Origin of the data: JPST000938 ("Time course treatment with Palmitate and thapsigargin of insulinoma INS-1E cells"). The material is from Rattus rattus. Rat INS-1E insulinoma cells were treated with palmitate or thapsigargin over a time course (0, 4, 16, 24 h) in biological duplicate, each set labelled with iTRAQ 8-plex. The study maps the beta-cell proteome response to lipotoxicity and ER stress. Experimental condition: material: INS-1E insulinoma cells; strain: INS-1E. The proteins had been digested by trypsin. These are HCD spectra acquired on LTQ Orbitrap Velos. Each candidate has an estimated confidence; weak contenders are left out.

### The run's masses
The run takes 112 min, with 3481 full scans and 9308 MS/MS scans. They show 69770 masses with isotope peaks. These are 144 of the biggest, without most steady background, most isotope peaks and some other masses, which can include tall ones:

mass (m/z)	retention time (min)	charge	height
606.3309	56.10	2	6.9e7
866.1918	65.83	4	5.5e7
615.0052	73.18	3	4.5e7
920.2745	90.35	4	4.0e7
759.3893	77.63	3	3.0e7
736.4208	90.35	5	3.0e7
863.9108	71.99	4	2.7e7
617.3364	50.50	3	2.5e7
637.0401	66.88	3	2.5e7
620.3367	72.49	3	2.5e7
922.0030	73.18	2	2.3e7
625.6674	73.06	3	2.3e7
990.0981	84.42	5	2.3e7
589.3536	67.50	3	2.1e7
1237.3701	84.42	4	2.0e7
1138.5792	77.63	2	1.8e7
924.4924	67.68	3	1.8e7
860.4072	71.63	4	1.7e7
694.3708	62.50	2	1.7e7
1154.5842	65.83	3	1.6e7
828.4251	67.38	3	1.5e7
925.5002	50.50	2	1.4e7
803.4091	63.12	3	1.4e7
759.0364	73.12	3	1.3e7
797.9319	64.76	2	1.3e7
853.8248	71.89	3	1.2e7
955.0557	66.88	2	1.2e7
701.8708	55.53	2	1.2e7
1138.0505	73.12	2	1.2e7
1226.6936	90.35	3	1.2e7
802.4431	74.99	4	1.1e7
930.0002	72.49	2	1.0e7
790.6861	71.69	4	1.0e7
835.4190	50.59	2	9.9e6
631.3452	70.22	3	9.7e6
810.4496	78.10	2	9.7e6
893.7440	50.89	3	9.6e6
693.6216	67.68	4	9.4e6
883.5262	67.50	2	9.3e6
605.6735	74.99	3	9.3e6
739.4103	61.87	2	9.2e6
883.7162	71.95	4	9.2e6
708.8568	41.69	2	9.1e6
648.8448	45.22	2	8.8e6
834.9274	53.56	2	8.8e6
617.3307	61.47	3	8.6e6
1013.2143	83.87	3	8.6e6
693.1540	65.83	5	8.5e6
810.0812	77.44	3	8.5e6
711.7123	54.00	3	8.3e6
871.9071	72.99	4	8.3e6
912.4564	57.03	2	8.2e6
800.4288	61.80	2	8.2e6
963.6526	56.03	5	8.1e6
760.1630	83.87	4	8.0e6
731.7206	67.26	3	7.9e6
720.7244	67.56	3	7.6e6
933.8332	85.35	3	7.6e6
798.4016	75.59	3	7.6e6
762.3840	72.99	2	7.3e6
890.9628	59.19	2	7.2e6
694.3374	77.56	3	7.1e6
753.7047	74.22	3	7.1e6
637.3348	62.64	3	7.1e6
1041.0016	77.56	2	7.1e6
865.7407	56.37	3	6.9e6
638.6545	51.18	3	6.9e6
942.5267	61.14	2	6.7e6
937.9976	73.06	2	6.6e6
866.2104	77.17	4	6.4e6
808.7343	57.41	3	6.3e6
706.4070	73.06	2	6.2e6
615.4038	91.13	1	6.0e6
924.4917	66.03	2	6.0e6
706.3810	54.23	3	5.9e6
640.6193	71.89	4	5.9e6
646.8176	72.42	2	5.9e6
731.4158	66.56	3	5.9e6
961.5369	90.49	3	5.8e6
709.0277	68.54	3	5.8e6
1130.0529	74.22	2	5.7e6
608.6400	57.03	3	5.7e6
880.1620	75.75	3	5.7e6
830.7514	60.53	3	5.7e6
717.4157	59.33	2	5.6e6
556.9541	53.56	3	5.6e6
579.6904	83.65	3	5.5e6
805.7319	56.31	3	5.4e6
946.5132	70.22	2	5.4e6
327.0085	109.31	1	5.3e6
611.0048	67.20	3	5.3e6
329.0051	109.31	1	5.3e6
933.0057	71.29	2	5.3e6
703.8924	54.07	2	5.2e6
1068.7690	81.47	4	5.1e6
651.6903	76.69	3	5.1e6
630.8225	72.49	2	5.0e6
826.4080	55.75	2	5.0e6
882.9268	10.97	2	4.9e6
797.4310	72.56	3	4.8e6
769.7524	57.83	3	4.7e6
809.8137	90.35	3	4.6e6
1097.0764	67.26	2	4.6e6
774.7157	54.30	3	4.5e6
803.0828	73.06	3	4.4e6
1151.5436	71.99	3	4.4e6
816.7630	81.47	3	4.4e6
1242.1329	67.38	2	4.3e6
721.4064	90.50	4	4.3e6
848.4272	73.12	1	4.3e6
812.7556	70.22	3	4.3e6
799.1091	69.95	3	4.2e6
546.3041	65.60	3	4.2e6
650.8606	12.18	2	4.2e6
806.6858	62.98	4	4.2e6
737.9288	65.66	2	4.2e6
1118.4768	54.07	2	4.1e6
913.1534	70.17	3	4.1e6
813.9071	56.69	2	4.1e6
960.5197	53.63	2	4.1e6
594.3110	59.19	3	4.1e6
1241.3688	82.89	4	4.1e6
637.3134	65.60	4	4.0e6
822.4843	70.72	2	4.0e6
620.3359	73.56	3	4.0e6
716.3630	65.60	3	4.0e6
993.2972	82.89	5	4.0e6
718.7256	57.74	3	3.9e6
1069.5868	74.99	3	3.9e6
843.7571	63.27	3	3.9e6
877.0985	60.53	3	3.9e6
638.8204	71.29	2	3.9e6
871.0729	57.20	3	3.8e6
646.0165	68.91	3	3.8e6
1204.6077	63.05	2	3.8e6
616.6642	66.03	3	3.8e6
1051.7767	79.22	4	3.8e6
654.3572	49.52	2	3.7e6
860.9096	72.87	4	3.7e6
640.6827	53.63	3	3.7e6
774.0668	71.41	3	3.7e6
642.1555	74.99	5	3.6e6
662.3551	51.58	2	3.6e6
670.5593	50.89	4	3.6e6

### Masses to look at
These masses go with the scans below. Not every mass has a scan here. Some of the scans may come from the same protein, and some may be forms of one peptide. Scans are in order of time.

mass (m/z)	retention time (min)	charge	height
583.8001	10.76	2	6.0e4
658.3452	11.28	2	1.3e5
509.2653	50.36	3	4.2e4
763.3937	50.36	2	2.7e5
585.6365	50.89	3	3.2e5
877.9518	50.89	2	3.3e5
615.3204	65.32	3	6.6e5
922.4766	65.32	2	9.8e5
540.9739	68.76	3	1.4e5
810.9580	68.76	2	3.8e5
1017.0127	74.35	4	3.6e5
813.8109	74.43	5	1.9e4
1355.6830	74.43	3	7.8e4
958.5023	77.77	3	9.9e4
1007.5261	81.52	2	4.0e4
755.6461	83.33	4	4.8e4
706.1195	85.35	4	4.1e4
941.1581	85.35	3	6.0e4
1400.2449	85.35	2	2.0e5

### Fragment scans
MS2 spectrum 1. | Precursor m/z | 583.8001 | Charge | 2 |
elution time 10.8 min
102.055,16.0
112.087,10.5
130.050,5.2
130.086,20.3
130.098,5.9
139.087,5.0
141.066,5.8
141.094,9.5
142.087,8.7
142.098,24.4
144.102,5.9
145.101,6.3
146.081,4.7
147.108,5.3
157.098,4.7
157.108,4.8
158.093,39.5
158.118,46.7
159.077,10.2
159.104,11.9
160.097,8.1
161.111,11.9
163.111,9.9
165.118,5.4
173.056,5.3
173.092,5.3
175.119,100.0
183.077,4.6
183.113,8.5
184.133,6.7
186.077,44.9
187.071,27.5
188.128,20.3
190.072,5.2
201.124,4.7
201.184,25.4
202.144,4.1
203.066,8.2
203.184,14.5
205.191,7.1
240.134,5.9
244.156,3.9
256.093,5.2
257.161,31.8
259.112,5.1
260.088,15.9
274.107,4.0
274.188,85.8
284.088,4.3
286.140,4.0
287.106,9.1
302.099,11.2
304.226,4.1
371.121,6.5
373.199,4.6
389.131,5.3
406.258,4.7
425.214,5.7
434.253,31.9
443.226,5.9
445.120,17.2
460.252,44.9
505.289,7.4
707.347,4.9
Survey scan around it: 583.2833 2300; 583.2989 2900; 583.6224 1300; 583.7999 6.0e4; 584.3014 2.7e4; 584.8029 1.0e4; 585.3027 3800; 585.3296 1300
Proposed peptides:
1. (itraq8)-EASDGEVR	high, 99%
Source protein: DnaJ heat shock protein family (Hsp40) member C9 (Dnajc9, A0ABK0KXH0, Rattus norvegicus)
Fragment matches: 102.055 immonium E, 112.087 immonium R-NH3, 157.108 y1-H2O, 158.093 y1-NH3, 175.119 y1, 256.093 internal ASD-H2O, 257.161 y2-NH3, 260.088 internal SDG, 274.107 internal ASD, 274.188 y2, 284.088 internal DGE-H2O, 286.140 internal GEV, 302.099 internal DGE, 389.131 internal SDGE, 406.258 a1, 434.253 b1, 443.226 y4-NH3, 460.252 y4, 505.289 b2, 707.347 b4

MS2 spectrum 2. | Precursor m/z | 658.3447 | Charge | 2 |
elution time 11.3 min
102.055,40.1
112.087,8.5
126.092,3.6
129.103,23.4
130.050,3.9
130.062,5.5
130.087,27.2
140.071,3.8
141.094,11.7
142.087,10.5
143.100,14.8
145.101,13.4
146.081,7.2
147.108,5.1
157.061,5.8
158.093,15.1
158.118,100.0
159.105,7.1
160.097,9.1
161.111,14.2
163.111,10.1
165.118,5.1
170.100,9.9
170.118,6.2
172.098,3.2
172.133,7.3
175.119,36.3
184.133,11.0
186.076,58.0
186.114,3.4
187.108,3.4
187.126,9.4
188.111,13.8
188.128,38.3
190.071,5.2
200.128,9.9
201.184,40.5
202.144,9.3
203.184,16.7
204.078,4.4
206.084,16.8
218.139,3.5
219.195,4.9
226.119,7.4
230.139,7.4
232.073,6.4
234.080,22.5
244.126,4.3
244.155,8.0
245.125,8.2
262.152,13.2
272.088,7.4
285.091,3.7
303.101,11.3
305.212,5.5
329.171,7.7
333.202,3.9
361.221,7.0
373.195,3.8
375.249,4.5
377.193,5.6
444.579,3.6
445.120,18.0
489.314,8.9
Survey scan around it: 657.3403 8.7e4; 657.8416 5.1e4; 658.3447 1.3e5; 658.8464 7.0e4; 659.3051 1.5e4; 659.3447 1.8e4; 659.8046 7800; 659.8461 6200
Proposed peptides:
1. (itraq8)-FSGC(cam)ARASR	medium, 70%
Source protein: RGD1565975 (Predicted), isoform CRA_b (RGD1565975_predicted, A6KD63, Rattus norvegicus), if the peptide is right
Fragment matches: 112.087 immonium R-NH3, 158.093 y1-NH3, 175.119 y1, 245.125 y2-NH3, 262.152 y2, 305.212 cleaved tag

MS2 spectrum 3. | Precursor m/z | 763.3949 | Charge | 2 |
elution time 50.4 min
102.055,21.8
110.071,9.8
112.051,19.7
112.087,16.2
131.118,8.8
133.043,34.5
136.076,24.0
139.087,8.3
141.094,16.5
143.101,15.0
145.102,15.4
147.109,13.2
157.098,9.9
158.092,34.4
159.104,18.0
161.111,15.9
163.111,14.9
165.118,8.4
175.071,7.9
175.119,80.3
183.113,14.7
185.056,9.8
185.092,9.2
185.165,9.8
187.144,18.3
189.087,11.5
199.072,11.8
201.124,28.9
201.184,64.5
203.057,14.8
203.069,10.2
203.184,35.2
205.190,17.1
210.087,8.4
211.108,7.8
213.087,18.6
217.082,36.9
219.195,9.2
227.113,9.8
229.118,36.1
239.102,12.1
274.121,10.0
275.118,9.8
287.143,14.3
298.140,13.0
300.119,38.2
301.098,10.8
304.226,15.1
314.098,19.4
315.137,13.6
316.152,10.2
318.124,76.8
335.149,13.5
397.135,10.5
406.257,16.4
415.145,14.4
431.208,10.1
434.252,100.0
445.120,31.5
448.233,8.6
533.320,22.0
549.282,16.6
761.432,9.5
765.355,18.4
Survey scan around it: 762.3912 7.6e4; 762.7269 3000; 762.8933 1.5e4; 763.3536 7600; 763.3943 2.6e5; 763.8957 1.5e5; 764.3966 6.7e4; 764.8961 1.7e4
Proposed peptides:
1. (itraq8)-EVLDSETLC(cam)R	high, 99%
Source protein: Serine/threonine-protein kinase STK11 (Stk11, D4AE59, Rattus norvegicus)
Fragment matches: 102.055 immonium E, 112.087 immonium R-NH3, 133.043 immonium C(cam), 158.092 y1-NH3, 175.119 y1, 298.140 internal LDS-H2O, 316.152 internal LDS, 318.124 y2-NH3, 335.149 y2, 406.257 a1, 431.208 y3-NH3, 434.252 b1, 448.233 y3, 533.320 b2, 549.282 y4, 761.432 b4, 765.355 y6

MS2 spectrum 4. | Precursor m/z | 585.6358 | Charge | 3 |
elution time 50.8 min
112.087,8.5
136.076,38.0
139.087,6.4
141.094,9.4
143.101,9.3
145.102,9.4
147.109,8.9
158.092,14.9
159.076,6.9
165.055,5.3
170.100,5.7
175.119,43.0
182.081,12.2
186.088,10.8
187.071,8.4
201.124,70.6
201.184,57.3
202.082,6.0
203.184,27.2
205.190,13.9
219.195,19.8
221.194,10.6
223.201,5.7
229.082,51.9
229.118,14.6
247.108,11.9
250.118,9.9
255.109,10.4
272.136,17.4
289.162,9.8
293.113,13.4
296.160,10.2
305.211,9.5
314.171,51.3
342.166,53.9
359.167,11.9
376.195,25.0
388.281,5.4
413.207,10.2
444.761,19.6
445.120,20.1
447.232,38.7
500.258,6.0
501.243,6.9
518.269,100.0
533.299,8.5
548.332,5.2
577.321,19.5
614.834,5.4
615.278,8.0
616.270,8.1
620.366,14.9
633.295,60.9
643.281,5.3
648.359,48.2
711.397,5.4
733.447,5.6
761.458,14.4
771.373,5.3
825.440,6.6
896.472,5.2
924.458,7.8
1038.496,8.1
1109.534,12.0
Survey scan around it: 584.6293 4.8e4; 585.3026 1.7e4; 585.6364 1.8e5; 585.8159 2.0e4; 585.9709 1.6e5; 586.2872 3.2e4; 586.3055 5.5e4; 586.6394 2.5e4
Proposed peptides:
1. (ac)-ADIANYK(itraq8)DAASNR	high, 99%
Source protein: Leucine zipper protein 1 (Luzp1, Q9ESV1, Rattus norvegicus)
Fragment matches: 112.087 immonium R-NH3, 136.076 immonium Y, 158.092 y1-NH3, 159.076 internal AS, 175.119 y1, 186.088 internal AN, 187.071 internal DA, 201.124 internal DI-CO, 202.082 internal SN, 229.082 b2, 229.118 internal DI, 272.136 y2-NH3, 289.162 y2, 305.211 cleaved tag, 314.171 a3, 342.166 b3, 359.167 y3-NH3, 376.195 y3, 413.207 b4, 447.232 y4, 500.258 y5-H2O, 501.243 y5-NH3, 518.269 y5, 533.299 y7++, 548.332 internal K(itraq8)D, 614.834 y8++, 616.270 y6-NH3, 633.295 y6, 711.397 internal YK(itraq8)D, 825.440 internal NYK(itraq8)D

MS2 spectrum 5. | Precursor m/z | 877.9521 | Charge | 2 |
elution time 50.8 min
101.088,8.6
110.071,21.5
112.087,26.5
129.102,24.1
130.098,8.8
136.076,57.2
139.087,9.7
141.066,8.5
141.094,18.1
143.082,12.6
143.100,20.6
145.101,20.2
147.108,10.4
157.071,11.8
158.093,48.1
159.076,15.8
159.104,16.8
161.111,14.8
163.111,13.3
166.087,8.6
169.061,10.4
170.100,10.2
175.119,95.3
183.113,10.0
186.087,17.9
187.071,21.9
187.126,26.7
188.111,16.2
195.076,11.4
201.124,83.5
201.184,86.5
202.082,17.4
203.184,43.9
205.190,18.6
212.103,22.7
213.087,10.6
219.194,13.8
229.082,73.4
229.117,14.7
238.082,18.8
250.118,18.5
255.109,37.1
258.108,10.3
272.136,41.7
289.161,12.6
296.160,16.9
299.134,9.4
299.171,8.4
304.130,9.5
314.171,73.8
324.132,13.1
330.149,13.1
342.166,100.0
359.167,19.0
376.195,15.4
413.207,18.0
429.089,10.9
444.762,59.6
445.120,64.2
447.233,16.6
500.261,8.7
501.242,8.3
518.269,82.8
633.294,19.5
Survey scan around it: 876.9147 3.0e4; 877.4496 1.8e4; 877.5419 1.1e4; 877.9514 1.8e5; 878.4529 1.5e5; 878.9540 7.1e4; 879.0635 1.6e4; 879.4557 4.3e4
The same neutral mass as scan 4, in a different charge state and at about the same time. Shared peaks include scan 4's b3, b4, y1, y2, y3, y4, y5 and y6.
Proposed peptides:
1. (ac)-ADIANYK(itraq8)DAASNR	high, 99%
Source protein: Leucine zipper protein 1 (Luzp1, Q9ESV1, Rattus norvegicus)
Fragment matches: 112.087 immonium R-NH3, 136.076 immonium Y, 141.066 internal AS-H2O, 143.082 internal AA, 158.093 y1-NH3, 159.076 internal AS, 175.119 y1, 186.087 internal AN, 187.071 internal DA, 201.124 internal DI-CO, 202.082 internal SN, 229.082 b2, 229.117 internal DI, 258.108 internal DAA, 272.136 y2-NH3, 289.161 y2, 299.171 internal IAN, 314.171 a3, 342.166 b3, 359.167 y3-NH3, 376.195 y3, 413.207 b4, 447.233 y4, 500.261 y5-H2O, 501.242 y5-NH3, 518.269 y5, 633.294 y6

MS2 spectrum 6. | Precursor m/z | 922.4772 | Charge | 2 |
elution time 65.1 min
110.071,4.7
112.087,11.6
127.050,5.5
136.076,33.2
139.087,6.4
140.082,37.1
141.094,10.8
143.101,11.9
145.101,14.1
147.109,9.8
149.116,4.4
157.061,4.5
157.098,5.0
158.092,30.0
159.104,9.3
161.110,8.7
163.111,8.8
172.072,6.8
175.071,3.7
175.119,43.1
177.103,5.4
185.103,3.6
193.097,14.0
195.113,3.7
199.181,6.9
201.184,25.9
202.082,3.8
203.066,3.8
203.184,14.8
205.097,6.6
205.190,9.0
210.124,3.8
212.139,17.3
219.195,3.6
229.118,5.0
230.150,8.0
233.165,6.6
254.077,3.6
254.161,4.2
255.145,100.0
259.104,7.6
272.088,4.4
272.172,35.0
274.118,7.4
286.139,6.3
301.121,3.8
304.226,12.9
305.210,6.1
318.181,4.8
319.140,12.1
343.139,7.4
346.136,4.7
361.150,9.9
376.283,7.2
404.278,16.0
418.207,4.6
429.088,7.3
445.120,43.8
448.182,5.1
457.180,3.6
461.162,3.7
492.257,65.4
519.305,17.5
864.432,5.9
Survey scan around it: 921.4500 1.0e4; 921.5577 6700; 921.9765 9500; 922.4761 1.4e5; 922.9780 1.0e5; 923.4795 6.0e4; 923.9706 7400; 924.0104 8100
Proposed peptides:
1. (itraq8)-VDSSNGFLIDGYPR	fairly high, 90%
Source protein: Adenylate kinase isoenzyme 1 (Ak1, P39069, Rattus norvegicus)
Fragment matches: 112.087 immonium R-NH3, 136.076 immonium Y, 157.061 internal SS-H2O, 158.092 y1-NH3, 172.072 internal NG, 175.071 internal SS, 175.119 y1, 177.103 internal GF-CO, 202.082 internal SN, 203.066 internal DS, 205.097 internal GF, 229.118 internal ID, 254.161 y2-H2O, 255.145 y2-NH3, 259.104 internal SNG, 272.172 y2, 286.139 internal IDG, 305.210 cleaved tag, 318.181 internal GFL, 319.140 internal NGF, 346.136 internal SSNG, 376.283 a1, 404.278 b1, 418.207 y3-NH3, 492.257 y4, 519.305 b2, 864.432 b6

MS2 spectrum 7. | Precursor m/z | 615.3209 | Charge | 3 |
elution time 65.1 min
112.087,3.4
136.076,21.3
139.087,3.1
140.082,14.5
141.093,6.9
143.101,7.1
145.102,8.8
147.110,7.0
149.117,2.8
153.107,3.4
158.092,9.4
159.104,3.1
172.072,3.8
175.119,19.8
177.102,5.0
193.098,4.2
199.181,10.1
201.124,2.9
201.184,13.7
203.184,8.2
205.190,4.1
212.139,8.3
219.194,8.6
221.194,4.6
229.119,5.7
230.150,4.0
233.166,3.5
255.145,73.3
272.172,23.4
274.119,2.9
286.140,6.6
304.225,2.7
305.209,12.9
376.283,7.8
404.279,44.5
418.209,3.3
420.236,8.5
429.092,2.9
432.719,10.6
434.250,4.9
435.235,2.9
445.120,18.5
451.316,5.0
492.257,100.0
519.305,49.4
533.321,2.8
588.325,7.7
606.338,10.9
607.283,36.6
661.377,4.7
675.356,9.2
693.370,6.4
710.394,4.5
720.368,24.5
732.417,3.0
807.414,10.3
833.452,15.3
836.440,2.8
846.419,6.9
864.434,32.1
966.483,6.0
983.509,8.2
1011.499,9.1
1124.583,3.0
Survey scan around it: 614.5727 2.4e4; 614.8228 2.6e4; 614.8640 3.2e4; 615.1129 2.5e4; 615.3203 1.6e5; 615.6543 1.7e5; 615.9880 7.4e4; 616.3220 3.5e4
Same neutral mass as scan 6, in a different charge state and at about the same time. Recurring here: scan 6's b1, b2, b6, y1, y2 and y4.
Proposed peptides:
1. (itraq8)-VDSSNGFLIDGYPR	high, 99%
Source protein: Adenylate kinase isoenzyme 1 (Ak1, P39069, Rattus norvegicus)
Fragment matches: 112.087 immonium R-NH3, 136.076 immonium Y, 158.092 y1-NH3, 172.072 internal NG, 175.119 y1, 201.124 internal ID-CO, 229.119 internal ID, 255.145 y2-NH3, 272.172 y2, 286.140 internal IDG, 305.209 cleaved tag, 376.283 a1, 404.279 b1, 418.209 y3-NH3, 435.235 y3, 492.257 y4, 519.305 b2, 588.325 b3-H2O, 606.338 b3, 607.283 y5, 675.356 b4-H2O, 693.370 b4, 720.368 y6, 807.414 b5, 833.452 y7, 836.440 a6, 846.419 b6-H2O, 864.434 b6, 983.509 a7, 1011.499 b7, 1124.583 b8

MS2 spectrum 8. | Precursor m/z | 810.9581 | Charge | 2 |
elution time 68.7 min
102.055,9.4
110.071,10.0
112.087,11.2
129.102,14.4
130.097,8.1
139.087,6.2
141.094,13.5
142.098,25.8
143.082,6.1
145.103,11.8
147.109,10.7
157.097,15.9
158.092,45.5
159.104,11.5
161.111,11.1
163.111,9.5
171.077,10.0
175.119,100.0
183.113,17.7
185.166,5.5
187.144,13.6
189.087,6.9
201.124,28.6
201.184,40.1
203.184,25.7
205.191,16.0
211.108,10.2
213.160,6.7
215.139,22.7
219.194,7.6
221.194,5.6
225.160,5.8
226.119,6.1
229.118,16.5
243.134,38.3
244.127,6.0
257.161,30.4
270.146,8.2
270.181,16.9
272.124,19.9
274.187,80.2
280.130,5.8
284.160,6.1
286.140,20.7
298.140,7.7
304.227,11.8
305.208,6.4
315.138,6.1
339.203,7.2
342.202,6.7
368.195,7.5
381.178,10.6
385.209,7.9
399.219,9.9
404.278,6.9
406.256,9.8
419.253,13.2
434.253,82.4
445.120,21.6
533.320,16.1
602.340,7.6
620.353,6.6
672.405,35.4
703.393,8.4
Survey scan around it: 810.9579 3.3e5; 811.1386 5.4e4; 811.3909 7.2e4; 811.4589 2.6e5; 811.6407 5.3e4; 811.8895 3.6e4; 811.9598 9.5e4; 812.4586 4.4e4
Proposed peptides:
1. (itraq8)-EVSTLDGVLEVR	high, 99%
Source protein: Zinc transporter 6 (Slc30a6, A0A8J8YBF1, Rattus norvegicus)
Fragment matches: 102.055 immonium E, 112.087 immonium R-NH3, 158.092 y1-NH3, 175.119 y1, 257.161 y2-NH3, 270.181 internal GVL, 272.124 internal DGV, 274.187 y2, 286.140 internal LDG, 305.208 cleaved tag, 342.202 internal VLE, 385.209 internal LDGV, 399.219 internal GVLE, 406.256 a1, 434.253 b1, 533.320 b2, 602.340 b3-H2O, 620.353 b3, 672.405 y6, 703.393 b4-H2O

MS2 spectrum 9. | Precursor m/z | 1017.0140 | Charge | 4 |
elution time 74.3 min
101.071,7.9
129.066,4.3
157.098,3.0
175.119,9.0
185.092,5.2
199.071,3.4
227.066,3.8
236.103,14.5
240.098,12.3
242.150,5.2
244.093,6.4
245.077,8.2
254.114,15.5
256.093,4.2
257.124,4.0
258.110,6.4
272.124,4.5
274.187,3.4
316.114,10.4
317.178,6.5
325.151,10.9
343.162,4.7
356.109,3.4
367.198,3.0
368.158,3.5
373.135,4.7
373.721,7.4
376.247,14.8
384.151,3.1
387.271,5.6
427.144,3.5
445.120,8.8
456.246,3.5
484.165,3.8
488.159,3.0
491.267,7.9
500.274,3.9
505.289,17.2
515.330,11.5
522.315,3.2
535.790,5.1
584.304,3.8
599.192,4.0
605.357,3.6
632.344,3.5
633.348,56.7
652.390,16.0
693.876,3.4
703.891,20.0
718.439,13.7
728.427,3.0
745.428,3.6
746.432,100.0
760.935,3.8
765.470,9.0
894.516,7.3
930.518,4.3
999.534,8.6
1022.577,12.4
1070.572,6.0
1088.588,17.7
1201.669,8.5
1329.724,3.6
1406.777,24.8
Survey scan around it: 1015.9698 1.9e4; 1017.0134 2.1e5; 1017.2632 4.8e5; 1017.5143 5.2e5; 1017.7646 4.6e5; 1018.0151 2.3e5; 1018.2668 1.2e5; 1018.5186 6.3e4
Proposed peptides:
1. (itraq8)-AEQLPSSALQGSEQQEDQDEALPSSIQELHQLVR	high, 99%
Source protein: Rab GTPase-binding effector protein 2 (Rabep2, Q62835, Rattus norvegicus)
Fragment matches: 101.071 immonium Q, 157.098 internal PS-CO, 175.119 y1, 185.092 internal PS, 227.066 internal ED-H2O, 240.098 internal EQ-H2O, 242.150 internal QL, 244.093 internal DQ, 245.077 internal ED, 254.114 internal PSS-H2O, 257.124 internal QQ, 258.110 internal EQ, 272.124 internal PSS, 274.187 y2, 316.114 internal DEA, 343.162 internal PSSA, 373.135 internal QED, 376.247 b1, 387.271 y3, 456.246 internal PSSAL, 488.159 internal EDQD, 505.289 b2, 515.330 y4, 584.304 internal PSSALQ, 605.357 a3, 633.348 b3, 652.390 y5, 703.891 y12++, 718.439 a4, 728.427 b4-H2O, 746.432 b4, 765.470 y6, 894.516 y7, 930.518 b6, 999.534 b7-H2O, 1022.577 y8, 1070.572 b8-H2O, 1088.588 b8, 1201.669 b9, 1329.724 b10, 1406.777 y12

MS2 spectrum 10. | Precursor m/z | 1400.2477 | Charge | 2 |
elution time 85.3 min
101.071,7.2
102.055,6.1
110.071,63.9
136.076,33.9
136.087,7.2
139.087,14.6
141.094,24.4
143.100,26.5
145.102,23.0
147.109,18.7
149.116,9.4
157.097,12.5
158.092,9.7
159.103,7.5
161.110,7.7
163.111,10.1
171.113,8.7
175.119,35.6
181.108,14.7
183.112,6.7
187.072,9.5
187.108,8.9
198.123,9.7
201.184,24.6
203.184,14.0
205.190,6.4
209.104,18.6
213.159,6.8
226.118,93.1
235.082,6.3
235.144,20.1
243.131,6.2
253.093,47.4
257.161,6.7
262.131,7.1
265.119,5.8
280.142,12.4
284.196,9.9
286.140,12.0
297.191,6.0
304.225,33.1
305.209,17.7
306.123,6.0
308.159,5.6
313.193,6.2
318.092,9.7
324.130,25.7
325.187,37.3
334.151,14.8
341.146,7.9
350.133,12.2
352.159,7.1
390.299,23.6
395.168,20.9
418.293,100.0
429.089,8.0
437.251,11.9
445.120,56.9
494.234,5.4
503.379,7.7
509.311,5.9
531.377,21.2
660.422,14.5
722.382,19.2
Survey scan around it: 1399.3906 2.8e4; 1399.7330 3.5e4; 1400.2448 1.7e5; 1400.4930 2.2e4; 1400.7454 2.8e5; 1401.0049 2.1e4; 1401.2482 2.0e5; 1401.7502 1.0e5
Proposed peptides:
1. (itraq8)-LLEVSDDPQVLAVAAHDVGEYVR	medium, 80%
2. (itraq8)-LIEK(itraq8)QISQM(ox)ADDTVAELDR	very low, 5%
Source protein: V-type proton ATPase subunit H (Atp6v1h, A0A8I5ZWI2, Rattus norvegicus), if the peptide is right
Fragment matches, assuming the first: 101.071 immonium Q, 102.055 immonium E, 110.071 immonium H, 136.076 immonium Y, 158.092 y1-NH3, 175.119 y1, 257.161 y2-NH3, 280.142 internal AAH, 284.196 internal VLA, 286.140 internal VGE, 305.209 cleaved tag, 318.092 internal SDD, 324.130 internal AHD, 325.187 internal PQV, 341.146 internal DPQ, 350.133 internal GEY, 352.159 internal HDV, 390.299 a1, 395.168 internal AAHD, 418.293 b1, 437.251 y3, 503.379 a2, 509.311 internal PQVLA, 531.377 b2, 660.422 b3, 722.382 y6

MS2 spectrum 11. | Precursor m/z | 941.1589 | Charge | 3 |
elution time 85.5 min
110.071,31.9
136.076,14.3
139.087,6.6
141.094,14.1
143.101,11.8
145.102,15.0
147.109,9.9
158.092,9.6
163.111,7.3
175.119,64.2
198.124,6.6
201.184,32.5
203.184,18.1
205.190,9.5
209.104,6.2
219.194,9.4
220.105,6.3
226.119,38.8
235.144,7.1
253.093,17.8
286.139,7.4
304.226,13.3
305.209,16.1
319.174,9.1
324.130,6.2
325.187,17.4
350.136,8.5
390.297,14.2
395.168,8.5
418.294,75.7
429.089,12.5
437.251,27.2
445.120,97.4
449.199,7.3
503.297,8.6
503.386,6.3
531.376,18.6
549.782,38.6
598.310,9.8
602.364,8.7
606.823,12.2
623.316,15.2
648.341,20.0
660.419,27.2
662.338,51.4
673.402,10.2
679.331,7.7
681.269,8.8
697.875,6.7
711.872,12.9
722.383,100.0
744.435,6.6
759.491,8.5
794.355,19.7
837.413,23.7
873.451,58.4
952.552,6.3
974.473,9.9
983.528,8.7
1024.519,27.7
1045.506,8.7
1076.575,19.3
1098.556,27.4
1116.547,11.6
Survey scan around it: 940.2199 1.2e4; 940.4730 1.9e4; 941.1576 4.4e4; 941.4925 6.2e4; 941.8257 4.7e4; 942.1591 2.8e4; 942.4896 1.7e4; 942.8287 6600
Proposed peptides:
1. (itraq8)-LLEVSDDPQVLAVAAHDVGEYVR with a sodium ion in place of a proton (+21.982 Da); the site is not settled	fairly high, 90%
Source protein: V-type proton ATPase subunit H (Atp6v1h, A0A8I5ZWI2, Rattus norvegicus)
Fragment matches: 110.071 immonium H, 136.076 immonium Y, 158.092 y1-NH3, 175.119 y1, 198.124 internal PQ-CO, 209.104 internal AH, 226.119 internal PQ, 253.093 internal HD, 286.139 internal VGE, 305.209 cleaved tag, 324.130 internal AHD, 325.187 internal PQV, 350.136 internal GEY, 390.297 a1, 395.168 internal AAHD, 418.294 b1, 437.251 y3, 449.199 internal VGEY, 503.386 a2, 531.376 b2, 549.782 y10-H2O++, 623.316 y5, 660.419 b3, 722.383 y6, 759.491 b4, 837.413 y7, 974.473 y8, 983.528 b6, 1045.506 y9, 1098.556 b7, 1116.547 y10

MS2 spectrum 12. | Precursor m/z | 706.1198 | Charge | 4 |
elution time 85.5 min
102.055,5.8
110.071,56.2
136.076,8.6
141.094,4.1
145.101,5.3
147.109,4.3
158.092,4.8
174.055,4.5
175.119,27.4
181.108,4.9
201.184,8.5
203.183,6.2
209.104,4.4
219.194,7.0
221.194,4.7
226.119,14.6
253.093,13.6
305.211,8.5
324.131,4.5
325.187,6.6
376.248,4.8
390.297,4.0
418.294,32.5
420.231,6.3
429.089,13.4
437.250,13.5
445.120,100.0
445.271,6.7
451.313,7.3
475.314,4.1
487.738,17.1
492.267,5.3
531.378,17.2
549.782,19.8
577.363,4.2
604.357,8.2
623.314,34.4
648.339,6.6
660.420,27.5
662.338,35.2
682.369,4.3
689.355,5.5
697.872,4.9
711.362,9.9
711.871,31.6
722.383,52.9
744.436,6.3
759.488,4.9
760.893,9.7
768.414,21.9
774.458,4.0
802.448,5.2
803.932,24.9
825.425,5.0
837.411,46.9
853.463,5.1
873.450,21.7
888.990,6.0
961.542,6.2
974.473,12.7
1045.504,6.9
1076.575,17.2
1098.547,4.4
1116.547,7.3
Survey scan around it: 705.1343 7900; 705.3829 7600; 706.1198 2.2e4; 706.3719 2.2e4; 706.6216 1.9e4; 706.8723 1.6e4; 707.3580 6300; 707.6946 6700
Proposed peptides: no reliable match

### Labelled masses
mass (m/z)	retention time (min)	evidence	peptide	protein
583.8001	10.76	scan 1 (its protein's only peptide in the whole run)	(itraq8)-EASDGEVR	Dnajc9 (rests on one peptide)
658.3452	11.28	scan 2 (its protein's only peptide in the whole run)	(itraq8)-FSGC(cam)ARASR (uncertain)	RGD1565975 (Predicted), isoform CRA_b (A6KD63), if the peptide is right (rests on one peptide)
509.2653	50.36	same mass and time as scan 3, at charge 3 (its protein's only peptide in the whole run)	(itraq8)-EVLDSETLC(cam)R	Stk11 (rests on one peptide)
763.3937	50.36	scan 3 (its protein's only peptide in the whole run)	(itraq8)-EVLDSETLC(cam)R	Stk11 (rests on one peptide)
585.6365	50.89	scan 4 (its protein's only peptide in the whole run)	(ac)-ADIANYK(itraq8)DAASNR	Luzp1 (rests on one peptide)
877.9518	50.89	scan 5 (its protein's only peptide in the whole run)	(ac)-ADIANYK(itraq8)DAASNR	Luzp1 (rests on one peptide)
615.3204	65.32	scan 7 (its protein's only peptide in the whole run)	(itraq8)-VDSSNGFLIDGYPR	Ak1 (rests on one peptide)
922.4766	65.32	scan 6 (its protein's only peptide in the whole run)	(itraq8)-VDSSNGFLIDGYPR	Ak1 (rests on one peptide)
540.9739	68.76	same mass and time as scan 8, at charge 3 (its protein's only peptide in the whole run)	(itraq8)-EVSTLDGVLEVR	Slc30a6 (rests on one peptide)
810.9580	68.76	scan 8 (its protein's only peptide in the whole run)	(itraq8)-EVSTLDGVLEVR	Slc30a6 (rests on one peptide)
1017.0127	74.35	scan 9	(itraq8)-AEQLPSSALQGSEQQEDQDEALPSSIQELHQLVR	Rabep2
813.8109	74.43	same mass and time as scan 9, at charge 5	(itraq8)-AEQLPSSALQGSEQQEDQDEALPSSIQELHQLVR	Rabep2
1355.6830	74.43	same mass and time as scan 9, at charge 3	(itraq8)-AEQLPSSALQGSEQQEDQDEALPSSIQELHQLVR	Rabep2
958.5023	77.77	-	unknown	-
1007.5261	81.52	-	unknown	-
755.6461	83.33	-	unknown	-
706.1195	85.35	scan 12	unknown	-
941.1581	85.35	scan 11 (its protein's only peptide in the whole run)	(itraq8)-LLEVSDDPQVLAVAAHDVGEYVR with a sodium ion in place of a proton (+21.982 Da); the site is not settled	Atp6v1h (rests on one peptide)
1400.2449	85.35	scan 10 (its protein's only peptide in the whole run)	(itraq8)-LLEVSDDPQVLAVAAHDVGEYVR (uncertain)	Atp6v1h, if the peptide is right (rests on one peptide)